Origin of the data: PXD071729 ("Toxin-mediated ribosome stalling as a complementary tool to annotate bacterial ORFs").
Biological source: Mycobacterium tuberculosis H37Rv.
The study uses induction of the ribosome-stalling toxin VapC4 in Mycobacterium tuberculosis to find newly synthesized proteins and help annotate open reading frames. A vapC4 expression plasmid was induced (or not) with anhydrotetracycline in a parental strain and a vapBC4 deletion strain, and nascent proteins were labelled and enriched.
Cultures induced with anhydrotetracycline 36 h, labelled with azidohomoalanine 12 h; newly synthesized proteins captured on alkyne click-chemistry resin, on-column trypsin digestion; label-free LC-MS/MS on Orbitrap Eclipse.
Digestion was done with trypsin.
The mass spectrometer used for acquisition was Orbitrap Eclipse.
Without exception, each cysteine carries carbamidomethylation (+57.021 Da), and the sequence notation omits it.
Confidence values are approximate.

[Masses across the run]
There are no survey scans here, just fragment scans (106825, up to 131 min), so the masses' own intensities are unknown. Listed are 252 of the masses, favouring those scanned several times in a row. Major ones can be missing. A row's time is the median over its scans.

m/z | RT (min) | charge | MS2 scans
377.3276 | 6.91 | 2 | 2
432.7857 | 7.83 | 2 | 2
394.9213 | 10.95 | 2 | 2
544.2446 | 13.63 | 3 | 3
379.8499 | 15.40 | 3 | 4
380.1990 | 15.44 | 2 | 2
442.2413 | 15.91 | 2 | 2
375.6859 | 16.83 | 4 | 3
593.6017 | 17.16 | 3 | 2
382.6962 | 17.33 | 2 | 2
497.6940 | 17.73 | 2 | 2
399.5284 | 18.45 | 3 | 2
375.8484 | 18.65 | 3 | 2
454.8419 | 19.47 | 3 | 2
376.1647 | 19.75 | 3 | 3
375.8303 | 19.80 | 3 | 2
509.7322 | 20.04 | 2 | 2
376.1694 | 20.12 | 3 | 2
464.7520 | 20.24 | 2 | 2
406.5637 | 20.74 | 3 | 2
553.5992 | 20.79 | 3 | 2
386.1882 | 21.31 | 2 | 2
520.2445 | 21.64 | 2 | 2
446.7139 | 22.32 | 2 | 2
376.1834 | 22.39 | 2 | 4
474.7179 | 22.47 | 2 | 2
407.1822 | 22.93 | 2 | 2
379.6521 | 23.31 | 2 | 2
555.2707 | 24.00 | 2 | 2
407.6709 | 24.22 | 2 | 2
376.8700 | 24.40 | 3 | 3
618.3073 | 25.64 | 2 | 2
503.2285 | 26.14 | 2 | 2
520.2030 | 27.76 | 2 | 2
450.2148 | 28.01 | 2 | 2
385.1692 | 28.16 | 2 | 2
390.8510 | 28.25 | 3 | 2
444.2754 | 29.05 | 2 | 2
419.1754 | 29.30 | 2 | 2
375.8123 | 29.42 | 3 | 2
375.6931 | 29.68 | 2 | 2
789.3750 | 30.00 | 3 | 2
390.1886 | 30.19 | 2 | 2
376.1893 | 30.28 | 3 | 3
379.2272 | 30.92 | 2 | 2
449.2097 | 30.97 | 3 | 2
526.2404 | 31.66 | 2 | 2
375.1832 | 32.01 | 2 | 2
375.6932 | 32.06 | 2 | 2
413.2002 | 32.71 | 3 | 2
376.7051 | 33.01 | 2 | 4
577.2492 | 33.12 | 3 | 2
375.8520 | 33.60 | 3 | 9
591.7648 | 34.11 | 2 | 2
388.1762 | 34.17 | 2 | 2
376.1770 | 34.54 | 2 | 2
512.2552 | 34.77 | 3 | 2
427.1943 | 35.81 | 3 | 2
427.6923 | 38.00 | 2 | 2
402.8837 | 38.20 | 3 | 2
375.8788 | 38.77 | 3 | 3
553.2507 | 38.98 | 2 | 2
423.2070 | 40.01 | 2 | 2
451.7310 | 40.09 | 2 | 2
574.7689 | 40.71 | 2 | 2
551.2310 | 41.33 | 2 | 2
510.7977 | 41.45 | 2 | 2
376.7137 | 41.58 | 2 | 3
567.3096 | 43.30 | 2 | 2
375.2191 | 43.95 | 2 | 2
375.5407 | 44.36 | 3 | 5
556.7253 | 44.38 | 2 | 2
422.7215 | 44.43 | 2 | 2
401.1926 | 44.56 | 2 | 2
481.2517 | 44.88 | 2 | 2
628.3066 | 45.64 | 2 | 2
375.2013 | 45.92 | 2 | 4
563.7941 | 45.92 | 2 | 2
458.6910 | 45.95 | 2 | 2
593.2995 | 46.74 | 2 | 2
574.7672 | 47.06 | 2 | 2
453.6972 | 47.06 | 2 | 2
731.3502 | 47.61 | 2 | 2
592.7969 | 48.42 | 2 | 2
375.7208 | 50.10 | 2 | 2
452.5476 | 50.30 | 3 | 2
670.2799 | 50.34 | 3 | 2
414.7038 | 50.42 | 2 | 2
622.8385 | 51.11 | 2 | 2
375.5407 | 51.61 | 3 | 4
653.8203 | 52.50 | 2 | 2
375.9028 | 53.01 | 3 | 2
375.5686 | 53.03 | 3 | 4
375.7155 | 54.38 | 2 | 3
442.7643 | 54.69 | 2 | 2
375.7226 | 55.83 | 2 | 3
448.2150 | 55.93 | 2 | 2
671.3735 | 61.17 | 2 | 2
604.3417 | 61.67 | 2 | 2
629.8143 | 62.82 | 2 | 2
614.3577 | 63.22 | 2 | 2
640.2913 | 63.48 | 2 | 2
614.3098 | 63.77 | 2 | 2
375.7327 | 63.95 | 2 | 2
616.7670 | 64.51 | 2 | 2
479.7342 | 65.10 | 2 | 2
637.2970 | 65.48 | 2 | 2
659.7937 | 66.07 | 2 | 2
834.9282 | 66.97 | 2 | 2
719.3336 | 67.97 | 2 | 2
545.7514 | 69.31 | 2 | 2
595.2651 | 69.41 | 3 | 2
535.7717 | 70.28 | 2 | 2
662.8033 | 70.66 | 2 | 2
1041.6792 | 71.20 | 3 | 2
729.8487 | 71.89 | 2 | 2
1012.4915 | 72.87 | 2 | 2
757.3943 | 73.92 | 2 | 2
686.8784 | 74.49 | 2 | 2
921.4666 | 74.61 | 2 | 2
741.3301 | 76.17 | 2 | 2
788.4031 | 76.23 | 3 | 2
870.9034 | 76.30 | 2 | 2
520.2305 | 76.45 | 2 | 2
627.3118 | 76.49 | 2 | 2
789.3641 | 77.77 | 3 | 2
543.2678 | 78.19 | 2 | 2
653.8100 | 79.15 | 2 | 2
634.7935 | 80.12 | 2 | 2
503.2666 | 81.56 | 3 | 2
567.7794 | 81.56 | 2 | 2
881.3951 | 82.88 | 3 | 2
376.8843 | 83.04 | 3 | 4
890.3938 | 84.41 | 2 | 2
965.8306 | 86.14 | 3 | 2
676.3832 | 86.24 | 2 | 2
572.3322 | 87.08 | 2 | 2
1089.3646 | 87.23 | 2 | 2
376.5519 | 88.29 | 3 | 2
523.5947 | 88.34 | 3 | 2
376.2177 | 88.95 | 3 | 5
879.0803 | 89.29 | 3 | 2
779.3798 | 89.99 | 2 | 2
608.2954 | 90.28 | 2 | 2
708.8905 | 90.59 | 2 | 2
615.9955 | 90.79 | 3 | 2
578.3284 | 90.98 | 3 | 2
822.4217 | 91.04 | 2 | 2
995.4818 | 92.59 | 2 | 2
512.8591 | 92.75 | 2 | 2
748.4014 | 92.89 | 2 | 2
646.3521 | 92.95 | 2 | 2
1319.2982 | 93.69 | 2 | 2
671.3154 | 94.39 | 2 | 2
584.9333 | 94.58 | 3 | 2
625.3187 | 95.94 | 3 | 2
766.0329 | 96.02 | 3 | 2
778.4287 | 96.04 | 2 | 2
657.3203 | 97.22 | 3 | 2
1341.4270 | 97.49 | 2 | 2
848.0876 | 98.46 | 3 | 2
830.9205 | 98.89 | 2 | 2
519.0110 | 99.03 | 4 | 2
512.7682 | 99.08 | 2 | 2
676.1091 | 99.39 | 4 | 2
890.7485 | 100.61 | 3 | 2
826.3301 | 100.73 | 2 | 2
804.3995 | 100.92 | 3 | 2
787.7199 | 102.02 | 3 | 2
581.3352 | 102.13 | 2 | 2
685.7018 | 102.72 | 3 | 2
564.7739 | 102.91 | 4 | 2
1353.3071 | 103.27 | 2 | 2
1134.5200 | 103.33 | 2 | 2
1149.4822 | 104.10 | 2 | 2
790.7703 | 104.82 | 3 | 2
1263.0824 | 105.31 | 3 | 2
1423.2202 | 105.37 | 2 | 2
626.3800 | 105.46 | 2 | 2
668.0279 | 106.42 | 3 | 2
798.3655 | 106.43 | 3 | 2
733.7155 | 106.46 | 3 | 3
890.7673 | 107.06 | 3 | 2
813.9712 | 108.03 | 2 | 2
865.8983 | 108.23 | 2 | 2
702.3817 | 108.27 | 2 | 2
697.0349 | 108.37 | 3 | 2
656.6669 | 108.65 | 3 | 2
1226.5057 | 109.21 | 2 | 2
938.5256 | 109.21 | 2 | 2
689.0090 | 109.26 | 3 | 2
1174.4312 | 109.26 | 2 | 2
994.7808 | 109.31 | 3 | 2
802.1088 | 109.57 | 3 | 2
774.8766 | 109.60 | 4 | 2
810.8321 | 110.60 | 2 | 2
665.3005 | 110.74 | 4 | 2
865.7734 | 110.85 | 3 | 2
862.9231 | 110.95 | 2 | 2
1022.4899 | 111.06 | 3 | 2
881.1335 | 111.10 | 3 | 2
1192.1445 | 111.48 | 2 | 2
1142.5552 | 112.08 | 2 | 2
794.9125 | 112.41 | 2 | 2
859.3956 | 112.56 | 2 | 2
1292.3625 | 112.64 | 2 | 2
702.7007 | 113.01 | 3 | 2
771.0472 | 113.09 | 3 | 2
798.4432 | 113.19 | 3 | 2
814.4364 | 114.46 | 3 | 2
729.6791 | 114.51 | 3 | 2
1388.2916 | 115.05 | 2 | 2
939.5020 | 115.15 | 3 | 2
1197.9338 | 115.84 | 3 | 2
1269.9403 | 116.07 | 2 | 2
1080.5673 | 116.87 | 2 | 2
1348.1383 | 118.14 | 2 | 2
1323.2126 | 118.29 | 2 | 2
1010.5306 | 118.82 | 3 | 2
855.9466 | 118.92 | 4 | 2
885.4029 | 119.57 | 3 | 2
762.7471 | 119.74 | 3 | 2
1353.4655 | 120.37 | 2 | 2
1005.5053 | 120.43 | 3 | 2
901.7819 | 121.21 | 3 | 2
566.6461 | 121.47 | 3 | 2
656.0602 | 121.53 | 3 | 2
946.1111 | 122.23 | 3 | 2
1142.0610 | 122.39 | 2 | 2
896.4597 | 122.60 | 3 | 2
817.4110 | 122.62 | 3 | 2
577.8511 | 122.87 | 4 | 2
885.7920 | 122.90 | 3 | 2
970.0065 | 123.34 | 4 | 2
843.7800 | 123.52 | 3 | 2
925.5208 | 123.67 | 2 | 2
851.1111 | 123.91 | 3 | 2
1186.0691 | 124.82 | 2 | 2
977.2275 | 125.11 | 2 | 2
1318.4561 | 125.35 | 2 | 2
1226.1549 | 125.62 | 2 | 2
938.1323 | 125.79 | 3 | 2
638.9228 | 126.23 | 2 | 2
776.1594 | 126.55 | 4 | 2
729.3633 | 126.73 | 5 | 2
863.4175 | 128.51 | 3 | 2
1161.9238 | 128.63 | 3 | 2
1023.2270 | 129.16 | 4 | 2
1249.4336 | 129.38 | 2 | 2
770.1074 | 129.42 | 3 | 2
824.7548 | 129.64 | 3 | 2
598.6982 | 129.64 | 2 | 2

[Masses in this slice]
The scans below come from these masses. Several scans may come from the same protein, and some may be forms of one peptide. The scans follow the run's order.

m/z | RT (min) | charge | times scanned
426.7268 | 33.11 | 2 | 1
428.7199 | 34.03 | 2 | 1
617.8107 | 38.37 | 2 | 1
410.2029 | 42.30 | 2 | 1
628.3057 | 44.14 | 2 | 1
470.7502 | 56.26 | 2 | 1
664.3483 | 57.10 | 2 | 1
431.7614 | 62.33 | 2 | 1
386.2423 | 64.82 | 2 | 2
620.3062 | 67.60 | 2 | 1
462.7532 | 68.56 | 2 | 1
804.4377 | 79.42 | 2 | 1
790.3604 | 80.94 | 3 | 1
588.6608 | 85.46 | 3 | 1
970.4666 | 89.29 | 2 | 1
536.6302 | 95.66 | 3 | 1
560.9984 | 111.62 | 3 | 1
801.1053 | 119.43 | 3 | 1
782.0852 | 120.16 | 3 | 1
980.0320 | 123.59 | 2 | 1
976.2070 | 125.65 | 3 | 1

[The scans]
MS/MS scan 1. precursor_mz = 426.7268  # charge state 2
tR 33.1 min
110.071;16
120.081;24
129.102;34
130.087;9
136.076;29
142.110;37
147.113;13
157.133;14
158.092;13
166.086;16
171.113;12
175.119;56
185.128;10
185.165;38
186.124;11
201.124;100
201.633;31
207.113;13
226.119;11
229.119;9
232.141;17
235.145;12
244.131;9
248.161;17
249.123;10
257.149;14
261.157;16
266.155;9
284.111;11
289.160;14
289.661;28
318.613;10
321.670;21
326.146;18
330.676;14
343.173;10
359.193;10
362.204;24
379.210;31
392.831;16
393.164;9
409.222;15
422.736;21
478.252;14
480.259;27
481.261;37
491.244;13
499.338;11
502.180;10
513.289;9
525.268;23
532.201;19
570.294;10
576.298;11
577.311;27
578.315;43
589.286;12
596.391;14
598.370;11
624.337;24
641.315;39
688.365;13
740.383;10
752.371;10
Peak labels:
m/z 129.102: y1-H2O
m/z 130.087: y1-NH3
m/z 136.076: imm. Y
m/z 147.113: y1
m/z 201.124: a2
m/z 229.119: b2
m/z 244.131: y2-NH3
m/z 261.157: y2
m/z 362.204: y3
m/z 525.268: y4
m/z 624.337: y5
Possible identities:
* DIVYTNK - 99%

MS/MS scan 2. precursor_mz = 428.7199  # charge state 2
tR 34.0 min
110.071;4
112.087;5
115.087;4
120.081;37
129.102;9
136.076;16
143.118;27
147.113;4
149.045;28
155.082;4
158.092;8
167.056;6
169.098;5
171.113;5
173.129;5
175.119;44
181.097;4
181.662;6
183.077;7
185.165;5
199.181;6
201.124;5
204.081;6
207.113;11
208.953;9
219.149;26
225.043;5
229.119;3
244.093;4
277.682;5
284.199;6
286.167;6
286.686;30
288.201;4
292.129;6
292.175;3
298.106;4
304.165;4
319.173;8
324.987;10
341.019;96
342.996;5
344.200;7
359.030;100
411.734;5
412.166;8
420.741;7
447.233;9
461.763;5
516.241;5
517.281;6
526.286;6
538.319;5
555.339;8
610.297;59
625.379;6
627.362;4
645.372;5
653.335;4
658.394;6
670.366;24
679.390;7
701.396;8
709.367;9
Peak labels:
m/z 112.087: imm. R-NH3
m/z 120.081: imm. F
m/z 136.076: imm. Y
m/z 158.092: y1-NH3
m/z 175.119: y1
m/z 219.149: a2
m/z 319.173: y3
m/z 447.233: y4
m/z 610.297: y5
m/z 709.367: y6
Possible identities:
* FVYQSGR - 98%

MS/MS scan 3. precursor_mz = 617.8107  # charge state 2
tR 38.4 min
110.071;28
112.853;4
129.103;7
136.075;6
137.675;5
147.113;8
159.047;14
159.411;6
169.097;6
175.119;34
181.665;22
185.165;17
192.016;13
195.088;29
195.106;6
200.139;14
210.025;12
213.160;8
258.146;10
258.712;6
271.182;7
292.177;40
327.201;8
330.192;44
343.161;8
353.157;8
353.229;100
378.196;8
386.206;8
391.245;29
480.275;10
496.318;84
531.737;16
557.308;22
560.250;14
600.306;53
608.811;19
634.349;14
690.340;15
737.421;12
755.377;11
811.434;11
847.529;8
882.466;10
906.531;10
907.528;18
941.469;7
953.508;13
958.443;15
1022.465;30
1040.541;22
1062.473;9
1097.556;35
Peak labels:
m/z 110.071: imm. H
m/z 136.075: imm. Y
m/z 175.119: y1
m/z 195.088: b2
m/z 353.157: b4
m/z 608.811: precursor-H2O 2+
m/z 811.434: y7
m/z 882.466: y8
m/z 953.508: y9
m/z 1040.541: y10
m/z 1097.556: y11
Possible identities:
* HGSAAGTLTTYR - 99%

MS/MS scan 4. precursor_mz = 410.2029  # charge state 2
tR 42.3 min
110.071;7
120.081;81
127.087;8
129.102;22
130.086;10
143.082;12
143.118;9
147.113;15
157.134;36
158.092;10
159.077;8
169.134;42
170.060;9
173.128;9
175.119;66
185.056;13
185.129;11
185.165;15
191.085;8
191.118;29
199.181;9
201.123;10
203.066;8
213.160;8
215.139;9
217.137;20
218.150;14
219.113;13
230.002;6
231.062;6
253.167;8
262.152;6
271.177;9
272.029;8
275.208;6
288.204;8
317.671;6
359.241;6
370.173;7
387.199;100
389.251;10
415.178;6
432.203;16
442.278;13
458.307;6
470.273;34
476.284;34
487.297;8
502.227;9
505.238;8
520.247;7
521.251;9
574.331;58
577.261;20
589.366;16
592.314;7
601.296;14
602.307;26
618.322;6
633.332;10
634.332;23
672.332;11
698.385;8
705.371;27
Peak labels:
m/z 120.081: imm. F
m/z 158.092: y1-NH3
m/z 175.119: y1
m/z 191.118: a2
m/z 219.113: b2
m/z 370.173: y3-NH3
m/z 387.199: y3
m/z 502.227: y4
m/z 601.296: y5
m/z 672.332: y6
Possible identities:
* FAVDPDR - 90%

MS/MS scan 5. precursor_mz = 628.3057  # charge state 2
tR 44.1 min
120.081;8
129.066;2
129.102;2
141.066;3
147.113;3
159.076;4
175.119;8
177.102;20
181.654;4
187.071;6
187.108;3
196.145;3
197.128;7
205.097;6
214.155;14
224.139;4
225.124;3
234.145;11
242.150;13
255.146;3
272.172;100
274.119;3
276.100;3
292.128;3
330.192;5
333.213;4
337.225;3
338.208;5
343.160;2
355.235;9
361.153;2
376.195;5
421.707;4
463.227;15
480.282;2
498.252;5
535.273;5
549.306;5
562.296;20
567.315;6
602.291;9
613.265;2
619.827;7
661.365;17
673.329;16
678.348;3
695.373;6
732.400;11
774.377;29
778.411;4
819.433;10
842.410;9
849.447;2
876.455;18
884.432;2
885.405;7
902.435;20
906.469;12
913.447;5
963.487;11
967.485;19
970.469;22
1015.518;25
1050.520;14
Peak labels:
m/z 120.081: imm. F
m/z 129.102: y1-H2O
m/z 147.113: y1
m/z 159.076: a2
m/z 187.071: b2
m/z 234.145: y2
m/z 333.213: y3
m/z 343.160: b4
m/z 421.707: y7 2+
m/z 480.282: y4
m/z 535.273: y10 2+
m/z 549.306: y5-H2O
m/z 567.315: y5
m/z 678.348: y6-NH3
m/z 695.373: y6
m/z 778.411: y7-CH4SO
m/z 842.410: y7
m/z 849.447: y8-CH4SO
m/z 906.469: y9-CH4SO
m/z 913.447: y8
m/z 970.469: y9
Possible identities:
* ADVGAM(ox)QSFVSK - 99%

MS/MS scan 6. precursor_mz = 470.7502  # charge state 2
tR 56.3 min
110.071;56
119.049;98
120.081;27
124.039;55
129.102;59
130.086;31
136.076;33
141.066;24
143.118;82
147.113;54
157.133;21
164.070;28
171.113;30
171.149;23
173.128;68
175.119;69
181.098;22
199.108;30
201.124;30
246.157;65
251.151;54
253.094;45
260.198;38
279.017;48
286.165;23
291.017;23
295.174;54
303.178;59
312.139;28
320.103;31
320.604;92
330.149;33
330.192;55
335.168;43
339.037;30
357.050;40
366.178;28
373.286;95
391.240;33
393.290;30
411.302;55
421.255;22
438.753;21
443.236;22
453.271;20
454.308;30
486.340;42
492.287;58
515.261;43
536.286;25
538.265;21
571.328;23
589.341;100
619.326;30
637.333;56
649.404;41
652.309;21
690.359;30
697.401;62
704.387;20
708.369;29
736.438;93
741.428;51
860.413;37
Peak labels:
m/z 136.076: imm. Y
m/z 141.066: b2-CH4SO
m/z 175.119: y1
m/z 438.753: precursor-CH4SO 2+
m/z 486.340: y4
m/z 649.404: y5
m/z 736.438: y6
Possible identities:
* GM(ox)SYLVVR - 90%
Probably mixed in: AVLHDTANPTMLK [z=3] - y1 147.113, b2 171.113, y2 260.198, y3 391.240, b4 421.255, y4 492.287, b5 536.286, y5 589.341, b6 637.333, b7 708.369

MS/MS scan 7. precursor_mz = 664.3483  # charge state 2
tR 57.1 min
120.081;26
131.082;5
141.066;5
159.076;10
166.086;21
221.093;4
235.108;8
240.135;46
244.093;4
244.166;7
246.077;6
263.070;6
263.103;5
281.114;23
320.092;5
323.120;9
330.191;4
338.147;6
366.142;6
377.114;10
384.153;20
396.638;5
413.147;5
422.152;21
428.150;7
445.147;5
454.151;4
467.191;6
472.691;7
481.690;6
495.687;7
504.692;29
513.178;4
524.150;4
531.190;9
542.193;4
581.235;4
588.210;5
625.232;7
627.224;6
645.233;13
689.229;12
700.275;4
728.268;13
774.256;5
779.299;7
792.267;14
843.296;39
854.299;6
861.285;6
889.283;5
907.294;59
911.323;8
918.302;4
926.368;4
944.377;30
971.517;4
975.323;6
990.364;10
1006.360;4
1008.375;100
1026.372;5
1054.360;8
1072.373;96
Peak labels:
m/z 159.076: a2
m/z 244.093: b3
m/z 244.166: y2
m/z 971.517: y10
Possible identities:
* GEGLGAQVTGVDPK - 60%

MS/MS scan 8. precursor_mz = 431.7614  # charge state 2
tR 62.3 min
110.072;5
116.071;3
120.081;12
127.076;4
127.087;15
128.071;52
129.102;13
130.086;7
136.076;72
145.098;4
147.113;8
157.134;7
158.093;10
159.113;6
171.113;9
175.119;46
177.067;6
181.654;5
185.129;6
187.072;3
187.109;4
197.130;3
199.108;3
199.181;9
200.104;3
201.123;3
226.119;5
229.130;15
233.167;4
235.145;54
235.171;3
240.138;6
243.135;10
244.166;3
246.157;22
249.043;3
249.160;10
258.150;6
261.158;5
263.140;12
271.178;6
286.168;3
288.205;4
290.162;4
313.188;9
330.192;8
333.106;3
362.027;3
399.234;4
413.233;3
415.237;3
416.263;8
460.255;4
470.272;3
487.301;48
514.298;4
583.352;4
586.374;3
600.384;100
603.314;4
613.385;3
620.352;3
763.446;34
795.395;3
Peak labels:
m/z 136.076: imm. Y
m/z 157.134: internal LA-CO
m/z 158.093: y1-NH3
m/z 175.119: y1
m/z 185.129: internal LA
m/z 200.104: internal AQ
m/z 235.145: a2
m/z 263.140: b2
m/z 271.178: y2-NH3
m/z 288.205: y2
m/z 313.188: internal LAQ
m/z 399.234: y3-NH3
m/z 416.263: y3
m/z 470.272: y4-NH3
m/z 487.301: y4
m/z 600.384: y5
m/z 763.446: y6
Possible identities:
* VYLAQLR - 99%

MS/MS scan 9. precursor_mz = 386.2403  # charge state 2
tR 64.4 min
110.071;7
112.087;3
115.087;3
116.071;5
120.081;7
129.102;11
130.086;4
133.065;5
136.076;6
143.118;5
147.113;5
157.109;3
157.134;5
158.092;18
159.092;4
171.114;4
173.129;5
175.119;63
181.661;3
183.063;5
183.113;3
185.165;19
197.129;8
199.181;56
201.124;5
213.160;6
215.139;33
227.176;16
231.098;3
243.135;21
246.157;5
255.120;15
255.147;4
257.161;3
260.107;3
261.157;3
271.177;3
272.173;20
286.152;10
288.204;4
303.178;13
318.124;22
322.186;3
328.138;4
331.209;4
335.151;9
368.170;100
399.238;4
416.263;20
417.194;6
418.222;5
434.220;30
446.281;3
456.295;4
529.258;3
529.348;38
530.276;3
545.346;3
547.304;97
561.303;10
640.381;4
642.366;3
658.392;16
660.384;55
Peak labels:
m/z 112.087: imm. R-NH3
m/z 157.109: y1-H2O
m/z 158.092: y1-NH3
m/z 175.119: y1
m/z 215.139: a2
m/z 243.135: b2
m/z 246.157: y2
m/z 286.152: y3-NH3
m/z 303.178: y3
m/z 399.238: y4-NH3
m/z 416.263: y4
m/z 529.348: y5
m/z 640.381: y6-H2O
m/z 658.392: y6
Possible identities:
* LELLGAR - 99%

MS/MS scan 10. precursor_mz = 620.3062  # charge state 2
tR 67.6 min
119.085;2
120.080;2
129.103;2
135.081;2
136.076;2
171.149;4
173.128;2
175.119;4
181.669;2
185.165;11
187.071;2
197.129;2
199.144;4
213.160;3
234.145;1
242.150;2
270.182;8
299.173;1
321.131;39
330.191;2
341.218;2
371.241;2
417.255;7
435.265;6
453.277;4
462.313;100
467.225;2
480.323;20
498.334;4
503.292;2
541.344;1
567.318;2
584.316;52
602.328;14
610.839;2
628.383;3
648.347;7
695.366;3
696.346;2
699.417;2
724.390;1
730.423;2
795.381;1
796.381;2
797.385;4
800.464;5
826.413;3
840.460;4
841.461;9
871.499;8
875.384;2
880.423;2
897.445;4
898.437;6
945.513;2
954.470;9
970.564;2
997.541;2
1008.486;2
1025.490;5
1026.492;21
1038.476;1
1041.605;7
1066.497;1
Relative to scan 5, the neutral mass is about 16.00 Da lighter. Recurring here: that scan's b2, y2, y5 and y6. Moved by the same mass: that scan's y7 to 826.413, y8 to 897.445, y9 to 954.470.
Peak labels:
m/z 120.080: imm. F
m/z 129.103: y1-H2O
m/z 187.071: b2
m/z 234.145: y2
m/z 567.318: y5
m/z 695.366: y6
m/z 826.413: y7
m/z 880.423: y8-NH3
m/z 897.445: y8
m/z 954.470: y9
Possible identities:
* ADVGAMQSFVSK - 90%
Probably mixed in: VVAVATASGLPVR [z=2] - y1 175.119, b2 199.144, b3 270.182, y3 371.241, y5 541.344, y7 699.417, y8 800.464, y9 871.499, y10 970.564, y11 1041.605

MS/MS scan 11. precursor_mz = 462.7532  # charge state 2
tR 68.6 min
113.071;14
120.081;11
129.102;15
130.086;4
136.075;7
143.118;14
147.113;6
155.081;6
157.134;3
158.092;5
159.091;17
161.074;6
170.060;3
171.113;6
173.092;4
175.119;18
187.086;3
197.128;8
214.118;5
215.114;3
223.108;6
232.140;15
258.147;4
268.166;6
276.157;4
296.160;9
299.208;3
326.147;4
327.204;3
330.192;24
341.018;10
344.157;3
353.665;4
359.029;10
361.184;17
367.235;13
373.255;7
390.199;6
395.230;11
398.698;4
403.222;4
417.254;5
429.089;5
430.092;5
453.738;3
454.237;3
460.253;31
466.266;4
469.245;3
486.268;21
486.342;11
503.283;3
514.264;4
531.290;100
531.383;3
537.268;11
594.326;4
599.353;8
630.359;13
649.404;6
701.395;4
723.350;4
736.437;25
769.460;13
Relative to scan 6, the neutral mass is about 15.99 Da lighter. Recurring here: scan 6's y1, y4, y5 and y6.
Peak labels:
m/z 136.075: imm. Y
m/z 158.092: y1-NH3
m/z 161.074: a2
m/z 175.119: y1
m/z 373.255: y3
m/z 454.237: precursor-NH3 2+
m/z 486.342: y4
m/z 649.404: y5
m/z 736.437: y6
Possible identities:
* GMSYLVVR - 90%
Probably mixed in: GVGLIPVDR [z=2] - b3 214.118, b4 327.204, y4 486.268, y5 599.353, y7 769.460

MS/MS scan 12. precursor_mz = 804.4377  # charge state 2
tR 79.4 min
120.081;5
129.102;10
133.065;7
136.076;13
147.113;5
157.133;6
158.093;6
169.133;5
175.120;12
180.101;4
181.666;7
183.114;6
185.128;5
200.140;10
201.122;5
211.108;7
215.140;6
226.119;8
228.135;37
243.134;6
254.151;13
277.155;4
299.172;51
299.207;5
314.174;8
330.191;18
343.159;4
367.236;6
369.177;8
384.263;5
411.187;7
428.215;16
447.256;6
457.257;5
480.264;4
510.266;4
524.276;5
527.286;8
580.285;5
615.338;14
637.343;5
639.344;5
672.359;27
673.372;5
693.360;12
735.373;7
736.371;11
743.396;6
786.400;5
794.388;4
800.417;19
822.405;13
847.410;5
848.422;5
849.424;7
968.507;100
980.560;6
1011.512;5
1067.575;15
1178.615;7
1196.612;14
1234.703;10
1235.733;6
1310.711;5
Peak labels:
m/z 129.102: y1-H2O
m/z 147.113: y1
m/z 157.133: internal AI-CO
m/z 185.128: internal AI
m/z 200.140: a2
m/z 211.108: b2-NH3
m/z 215.140: internal IE-CO
m/z 226.119: internal PAG
m/z 228.135: b2
m/z 243.134: internal IE
m/z 299.172: b3
m/z 314.174: internal AIE
m/z 428.215: internal NAIE
m/z 524.276: b5-NH3
m/z 615.338: y5
m/z 672.359: y6
m/z 743.396: y7
m/z 800.417: y8
m/z 968.507: y10
m/z 1067.575: y11
m/z 1178.615: y12-H2O
m/z 1196.612: y12
Possible identities:
* INAIEVPAGAGPELEK - 99%

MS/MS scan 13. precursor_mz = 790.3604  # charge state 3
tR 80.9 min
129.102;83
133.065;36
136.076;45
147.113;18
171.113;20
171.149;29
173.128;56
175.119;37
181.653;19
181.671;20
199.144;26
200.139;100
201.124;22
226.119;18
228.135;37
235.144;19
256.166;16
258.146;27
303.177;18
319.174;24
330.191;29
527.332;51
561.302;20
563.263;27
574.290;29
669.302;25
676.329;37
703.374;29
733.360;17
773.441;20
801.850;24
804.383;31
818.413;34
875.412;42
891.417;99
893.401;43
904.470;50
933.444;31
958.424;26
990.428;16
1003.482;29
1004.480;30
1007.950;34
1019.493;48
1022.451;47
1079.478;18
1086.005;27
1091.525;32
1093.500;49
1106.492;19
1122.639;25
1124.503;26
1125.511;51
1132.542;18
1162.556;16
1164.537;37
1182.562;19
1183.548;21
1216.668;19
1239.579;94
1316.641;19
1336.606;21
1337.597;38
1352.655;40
Peak labels:
m/z 175.119: y1
m/z 258.146: internal LSG
m/z 319.174: y3
m/z 561.302: y5
m/z 676.329: y6
m/z 804.383: y7
m/z 891.417: y8
m/z 893.401: b9
m/z 990.428: b10-NH3
m/z 1022.451: y9
m/z 1093.500: y10
m/z 1164.537: y11
Possible identities:
* ADGTSTFVNNPTAAMSQDELSGR - 90%
Probably mixed in: NIIGYDMTVQAAQR [z=2] - b2 228.135, y2 303.177, y8 904.470, y9 1019.493, y10 1182.562, y11 1239.579

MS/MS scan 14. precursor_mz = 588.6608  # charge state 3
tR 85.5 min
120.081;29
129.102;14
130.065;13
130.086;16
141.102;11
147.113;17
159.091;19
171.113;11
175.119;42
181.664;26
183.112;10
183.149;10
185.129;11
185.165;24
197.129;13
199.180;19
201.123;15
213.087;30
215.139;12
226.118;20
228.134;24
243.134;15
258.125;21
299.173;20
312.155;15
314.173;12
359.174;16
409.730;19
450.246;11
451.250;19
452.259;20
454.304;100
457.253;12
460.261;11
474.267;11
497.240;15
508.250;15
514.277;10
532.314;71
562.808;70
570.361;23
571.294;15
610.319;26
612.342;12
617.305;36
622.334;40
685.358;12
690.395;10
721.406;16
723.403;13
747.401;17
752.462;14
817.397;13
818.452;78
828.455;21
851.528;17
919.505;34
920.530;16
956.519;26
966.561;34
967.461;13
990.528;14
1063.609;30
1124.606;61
Relative to scan 12, the neutral mass is about 156.10 Da heavier. Shared peaks include scan 12's b2 and b3. Moved by the same mass: scan 12's y6 to 828.455 (y7 here), y8 to 956.519 (y9 here), y10 to 1124.606 (y11 here).
Peak labels:
m/z 175.119: y1
m/z 226.118: internal PAG
m/z 228.134: b2
m/z 299.173: b3
m/z 314.173: internal AIE
m/z 450.246: y8 2+
m/z 514.277: y10 2+
m/z 562.808: y11 2+
m/z 612.342: y12 2+
m/z 828.455: y7
m/z 956.519: y9
m/z 1124.606: y11
Possible identities:
* INAIEVPAGAGPELEKR - 99%
Probably mixed in: IPDVNALPPIK [z=2] - y1 147.113, y4 454.304, b6 610.319, b7 723.403, y7 752.462, y9 966.561, y10 1063.609

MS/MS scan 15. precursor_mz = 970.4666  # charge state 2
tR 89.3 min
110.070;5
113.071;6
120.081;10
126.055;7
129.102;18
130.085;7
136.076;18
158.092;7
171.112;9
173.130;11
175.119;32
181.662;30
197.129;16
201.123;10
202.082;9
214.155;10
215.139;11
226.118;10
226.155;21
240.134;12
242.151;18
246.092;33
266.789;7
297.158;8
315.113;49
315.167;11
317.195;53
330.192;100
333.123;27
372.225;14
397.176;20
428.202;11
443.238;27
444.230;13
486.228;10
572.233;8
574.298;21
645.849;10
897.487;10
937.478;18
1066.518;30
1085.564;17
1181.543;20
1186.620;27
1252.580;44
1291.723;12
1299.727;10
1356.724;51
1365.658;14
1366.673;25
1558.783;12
Peak labels:
m/z 136.076: imm. Y
m/z 158.092: y1-NH3
m/z 175.119: y1
m/z 242.151: internal VAA
m/z 246.092: b2
m/z 297.158: internal NSI-H2O
m/z 315.113: b3-H2O
m/z 315.167: internal NSI
m/z 317.195: y3
m/z 333.123: b3
m/z 428.202: b4-H2O
m/z 486.228: y5-NH3
m/z 574.298: y6
m/z 937.478: y9
m/z 1066.518: y10
m/z 1181.543: y11
m/z 1252.580: y12
m/z 1365.658: b12
m/z 1366.673: b12 13C
Possible identities:
* MNSIQIADETYVAADAAR with an M+1 precursor - 99%

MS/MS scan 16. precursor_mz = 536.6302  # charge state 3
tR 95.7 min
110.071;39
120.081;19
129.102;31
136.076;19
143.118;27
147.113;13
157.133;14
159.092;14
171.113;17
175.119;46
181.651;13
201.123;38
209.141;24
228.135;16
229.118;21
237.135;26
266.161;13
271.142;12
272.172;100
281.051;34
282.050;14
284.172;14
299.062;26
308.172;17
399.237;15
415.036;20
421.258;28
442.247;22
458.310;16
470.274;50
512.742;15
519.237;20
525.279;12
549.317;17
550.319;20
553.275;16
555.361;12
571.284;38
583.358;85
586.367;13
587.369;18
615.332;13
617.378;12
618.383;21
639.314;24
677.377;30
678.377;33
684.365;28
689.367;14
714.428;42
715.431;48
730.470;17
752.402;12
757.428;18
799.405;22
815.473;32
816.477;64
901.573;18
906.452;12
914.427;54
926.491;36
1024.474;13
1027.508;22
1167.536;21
Peak labels:
m/z 175.119: y1
m/z 272.172: y2
m/z 549.317: y10 2+
m/z 639.314: b6
m/z 752.402: b7
m/z 757.428: y7
Possible identities:
* LPADNQIVSLVADPR - 90%
Probably mixed in: KAQAAILDDLEGTHK [z=3] - y1 147.113, y2 284.172, b4 399.237, b5 470.274, y5 571.284, b6 583.358, y8 914.427, b9 926.491, y9 1027.508

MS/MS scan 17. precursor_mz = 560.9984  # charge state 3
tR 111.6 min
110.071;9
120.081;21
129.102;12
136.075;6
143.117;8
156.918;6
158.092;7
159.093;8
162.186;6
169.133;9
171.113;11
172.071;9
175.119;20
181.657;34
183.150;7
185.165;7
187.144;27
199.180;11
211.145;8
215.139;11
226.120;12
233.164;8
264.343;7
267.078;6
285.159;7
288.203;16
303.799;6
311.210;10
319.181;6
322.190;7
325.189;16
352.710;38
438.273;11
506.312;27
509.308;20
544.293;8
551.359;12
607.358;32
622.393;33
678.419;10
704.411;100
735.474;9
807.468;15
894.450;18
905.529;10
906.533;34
Peak labels:
m/z 120.081: imm. F
m/z 143.117: internal AV-CO
m/z 158.092: y1-NH3
m/z 171.113: internal AV
m/z 172.071: internal GN
m/z 175.119: y1
m/z 183.150: a2
m/z 211.145: b2
m/z 226.120: internal PGA
m/z 285.159: internal IGN
m/z 322.190: y2
m/z 325.189: internal PGAV
m/z 352.710: y6 2+
m/z 438.273: b5
m/z 506.312: y4
m/z 509.308: internal PGAVLA
m/z 551.359: b6
m/z 607.358: y5
m/z 622.393: b7
m/z 704.411: y6
m/z 735.474: b8
m/z 906.533: b10
Possible identities:
* LPGAVLAIGNAPTALFR - 99%

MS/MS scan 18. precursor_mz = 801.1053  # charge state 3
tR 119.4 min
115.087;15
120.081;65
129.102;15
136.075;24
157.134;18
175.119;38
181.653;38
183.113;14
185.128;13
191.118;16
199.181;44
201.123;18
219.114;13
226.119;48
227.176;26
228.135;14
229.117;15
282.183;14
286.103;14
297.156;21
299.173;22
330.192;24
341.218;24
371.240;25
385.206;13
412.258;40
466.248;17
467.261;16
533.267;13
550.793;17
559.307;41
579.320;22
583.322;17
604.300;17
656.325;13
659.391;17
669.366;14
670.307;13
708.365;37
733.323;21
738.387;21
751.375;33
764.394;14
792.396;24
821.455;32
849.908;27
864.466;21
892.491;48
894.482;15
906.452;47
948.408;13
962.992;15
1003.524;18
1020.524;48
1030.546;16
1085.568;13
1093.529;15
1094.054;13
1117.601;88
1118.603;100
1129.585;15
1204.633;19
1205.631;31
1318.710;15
Peak labels:
m/z 175.119: y1
m/z 199.181: a2
m/z 227.176: b2
m/z 297.156: internal PQA
m/z 299.173: internal INA
m/z 341.218: b3
m/z 412.258: b4
m/z 466.248: y3
m/z 550.793: y9-NH3 2+
m/z 559.307: y9 2+
m/z 579.320: y4
m/z 708.365: y5
m/z 821.455: y6
m/z 892.491: y7
m/z 1003.524: y8-NH3
m/z 1117.601: y9
m/z 1118.603: y9 13C
m/z 1204.633: y10
Possible identities:
* IINAITETLDLSPQALELTW(kyn)R - 85%

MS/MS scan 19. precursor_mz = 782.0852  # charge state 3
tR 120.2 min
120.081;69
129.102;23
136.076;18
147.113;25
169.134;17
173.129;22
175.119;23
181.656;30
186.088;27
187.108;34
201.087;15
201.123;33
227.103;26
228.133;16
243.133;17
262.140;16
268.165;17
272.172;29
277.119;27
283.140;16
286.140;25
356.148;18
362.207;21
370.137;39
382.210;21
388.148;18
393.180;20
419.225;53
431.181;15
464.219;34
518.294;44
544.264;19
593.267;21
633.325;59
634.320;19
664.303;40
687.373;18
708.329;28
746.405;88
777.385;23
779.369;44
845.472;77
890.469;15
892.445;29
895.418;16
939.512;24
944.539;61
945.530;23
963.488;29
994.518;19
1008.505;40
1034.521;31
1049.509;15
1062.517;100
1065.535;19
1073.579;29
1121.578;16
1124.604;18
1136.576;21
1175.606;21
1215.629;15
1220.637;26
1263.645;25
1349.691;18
Peak labels:
m/z 120.081: imm. F
m/z 129.102: y1-H2O
m/z 147.113: y1
m/z 186.088: b2
m/z 187.108: y2-NH3
m/z 268.165: internal PVA
m/z 283.140: b3
m/z 362.207: y4
m/z 382.210: b4
m/z 419.225: y5
m/z 518.294: y6
m/z 633.325: y7
m/z 746.405: y8
m/z 845.472: y9
m/z 944.539: y10
m/z 1073.579: y11
m/z 1124.604: b12
m/z 1220.637: y12
m/z 1349.691: y13
Possible identities:
* ANPVATGASLLEFEVVLDVGGTGK - 99%
Probably mixed in: DVSELLPEATASVAALASMDEVK [z=3] - b4 431.181, b5 544.264, y6 708.329, y8 892.445, y9 963.488, y10 1034.521

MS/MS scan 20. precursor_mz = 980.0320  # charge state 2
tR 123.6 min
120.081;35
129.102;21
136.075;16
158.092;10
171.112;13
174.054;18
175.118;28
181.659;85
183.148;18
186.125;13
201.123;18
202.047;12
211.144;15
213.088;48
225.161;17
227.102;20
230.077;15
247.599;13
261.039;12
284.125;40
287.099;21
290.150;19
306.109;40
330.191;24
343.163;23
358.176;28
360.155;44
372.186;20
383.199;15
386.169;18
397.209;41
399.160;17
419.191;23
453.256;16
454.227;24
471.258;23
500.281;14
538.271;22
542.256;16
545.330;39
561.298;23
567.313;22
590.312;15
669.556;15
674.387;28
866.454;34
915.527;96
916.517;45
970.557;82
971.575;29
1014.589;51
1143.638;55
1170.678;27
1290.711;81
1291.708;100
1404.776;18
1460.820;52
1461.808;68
Peak labels:
m/z 120.081: imm. F
m/z 158.092: y1-NH3
m/z 171.112: b2
m/z 175.118: y1
m/z 230.077: internal GGD
m/z 287.099: internal GGDG
m/z 343.163: b4
m/z 538.271: b7-H2O
m/z 561.298: y5
m/z 674.387: y6
m/z 866.454: y17 2+
m/z 915.527: y9
m/z 1014.589: y10
m/z 1143.638: y11
m/z 1290.711: y12
m/z 1291.708: y12 13C
m/z 1460.820: y14
Possible identities:
* LGGDGVGLFEVGALLTEVGR - 99%

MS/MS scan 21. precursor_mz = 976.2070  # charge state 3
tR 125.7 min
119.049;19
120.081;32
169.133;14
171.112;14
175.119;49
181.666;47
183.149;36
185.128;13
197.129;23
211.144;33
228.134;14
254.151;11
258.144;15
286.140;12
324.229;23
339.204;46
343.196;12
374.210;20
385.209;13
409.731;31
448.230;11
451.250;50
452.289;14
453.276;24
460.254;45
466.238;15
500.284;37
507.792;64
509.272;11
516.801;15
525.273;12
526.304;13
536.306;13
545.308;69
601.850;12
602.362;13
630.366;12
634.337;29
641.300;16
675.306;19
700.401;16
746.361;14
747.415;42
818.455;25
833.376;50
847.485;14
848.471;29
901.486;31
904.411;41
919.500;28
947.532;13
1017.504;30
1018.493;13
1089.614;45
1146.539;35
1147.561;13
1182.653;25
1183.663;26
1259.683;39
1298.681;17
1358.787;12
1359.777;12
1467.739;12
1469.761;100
Peak labels:
m/z 169.133: internal VP-CO
m/z 171.112: internal AV
m/z 175.119: y1
m/z 183.149: internal PL-CO
m/z 185.128: internal AL
m/z 197.129: internal VP
m/z 211.144: internal PL
m/z 228.134: internal GAV
m/z 324.229: internal PLL
m/z 343.196: internal ATLG
m/z 374.210: b8 2+
m/z 409.731: b9 2+
m/z 448.230: b5-H2O
m/z 451.250: b10-H2O 2+
m/z 460.254: b10 2+
m/z 466.238: b5
m/z 507.792: b11-H2O 2+
m/z 516.801: b11 2+
m/z 536.306: b12-H2O 2+
m/z 545.308: b12 2+
m/z 601.850: b13 2+
m/z 630.366: b14 2+
m/z 634.337: b7
m/z 675.306: y5
m/z 747.415: b8
m/z 818.455: b9
m/z 833.376: y7
m/z 901.486: b10-H2O
m/z 904.411: y8
m/z 919.500: b10
m/z 1017.504: y9
m/z 1089.614: b12
m/z 1146.539: y10
m/z 1182.653: y23 2+
m/z 1358.787: b15
m/z 1469.761: y13
Possible identities:
* HGAVTPALATLGLGVVPLLELASAEQQDR - 99%

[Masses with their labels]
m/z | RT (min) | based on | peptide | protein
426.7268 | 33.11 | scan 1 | DIVYTNK | Rv0097
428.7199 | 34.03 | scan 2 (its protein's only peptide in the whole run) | FVYQSGR | csm2 (rests on one peptide)
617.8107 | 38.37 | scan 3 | HGSAAGTLTTYR | Rv0097
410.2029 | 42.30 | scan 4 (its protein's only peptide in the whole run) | FAVDPDR | Uncharacterized protein (O69715) (rests on one peptide)
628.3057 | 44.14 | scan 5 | ADVGAM(ox)QSFVSK | mpt53
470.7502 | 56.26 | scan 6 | GM(ox)SYLVVR | cobH
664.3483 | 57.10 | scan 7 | GEGLGAQVTGVDPK (uncertain) | Rv0097, if the peptide is right
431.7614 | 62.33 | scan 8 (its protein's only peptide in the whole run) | VYLAQLR | kdpE (rests on one peptide)
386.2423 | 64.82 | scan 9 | LELLGAR | fadE28
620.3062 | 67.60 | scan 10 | ADVGAMQSFVSK | mpt53
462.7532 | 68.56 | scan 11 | GMSYLVVR | cobH
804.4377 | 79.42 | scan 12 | INAIEVPAGAGPELEK | mhuD
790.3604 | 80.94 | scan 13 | ADGTSTFVNNPTAAMSQDELSGR | mpt53
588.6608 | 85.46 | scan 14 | INAIEVPAGAGPELEKR | mhuD
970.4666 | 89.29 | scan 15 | MNSIQIADETYVAADAAR with an M+1 precursor | Polyketide cyclase / dehydrase and lipid transport (O53520)
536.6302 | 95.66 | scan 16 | LPADNQIVSLVADPR | cobH
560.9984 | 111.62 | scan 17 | LPGAVLAIGNAPTALFR | cobH
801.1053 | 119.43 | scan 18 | IINAITETLDLSPQALELTW(kyn)R | pks10
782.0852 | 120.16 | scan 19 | ANPVATGASLLEFEVVLDVGGTGK | mhuD
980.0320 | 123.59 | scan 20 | LGGDGVGLFEVGALLTEVGR | fadE28
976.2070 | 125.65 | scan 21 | HGAVTPALATLGLGVVPLLELASAEQQDR | fadE28

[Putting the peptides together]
- Scans 1 and 3: 2 peptides of (3R)-3-[(carboxymethyl)amino]fatty acid oxygenase/decarboxylase (Rv0097, P9WG83). These scans cover residues 32-38 and 264-275 of its 289 residues. Scan 7 may belong here too.
- Scans 5, 10 and 13: 2 peptides of Soluble secreted antigen MPT53 (mpt53, P9WG65). These scans cover residues 102-113 and 145-167 of its 173 residues.
- Scans 6, 11, 16 and 17: 3 peptides of Precorrin-8X methylmutase (cobH, P9WP87). These scans cover residues 88-102, 126-142 and 180-187 of its 208 residues.
- Scans 9, 20 and 21: 3 peptides of Acyl-CoA dehydrogenase FadE28 (fadE28, P71857). These scans cover residues 43-91 and 329-335 of its 339 residues.
- Scans 12, 14 and 19: 3 peptides of Heme oxygenase (mycobilin-producing) (mhuD, P9WKH3). These scans cover residues 6-22 and 80-103 of its 105 residues.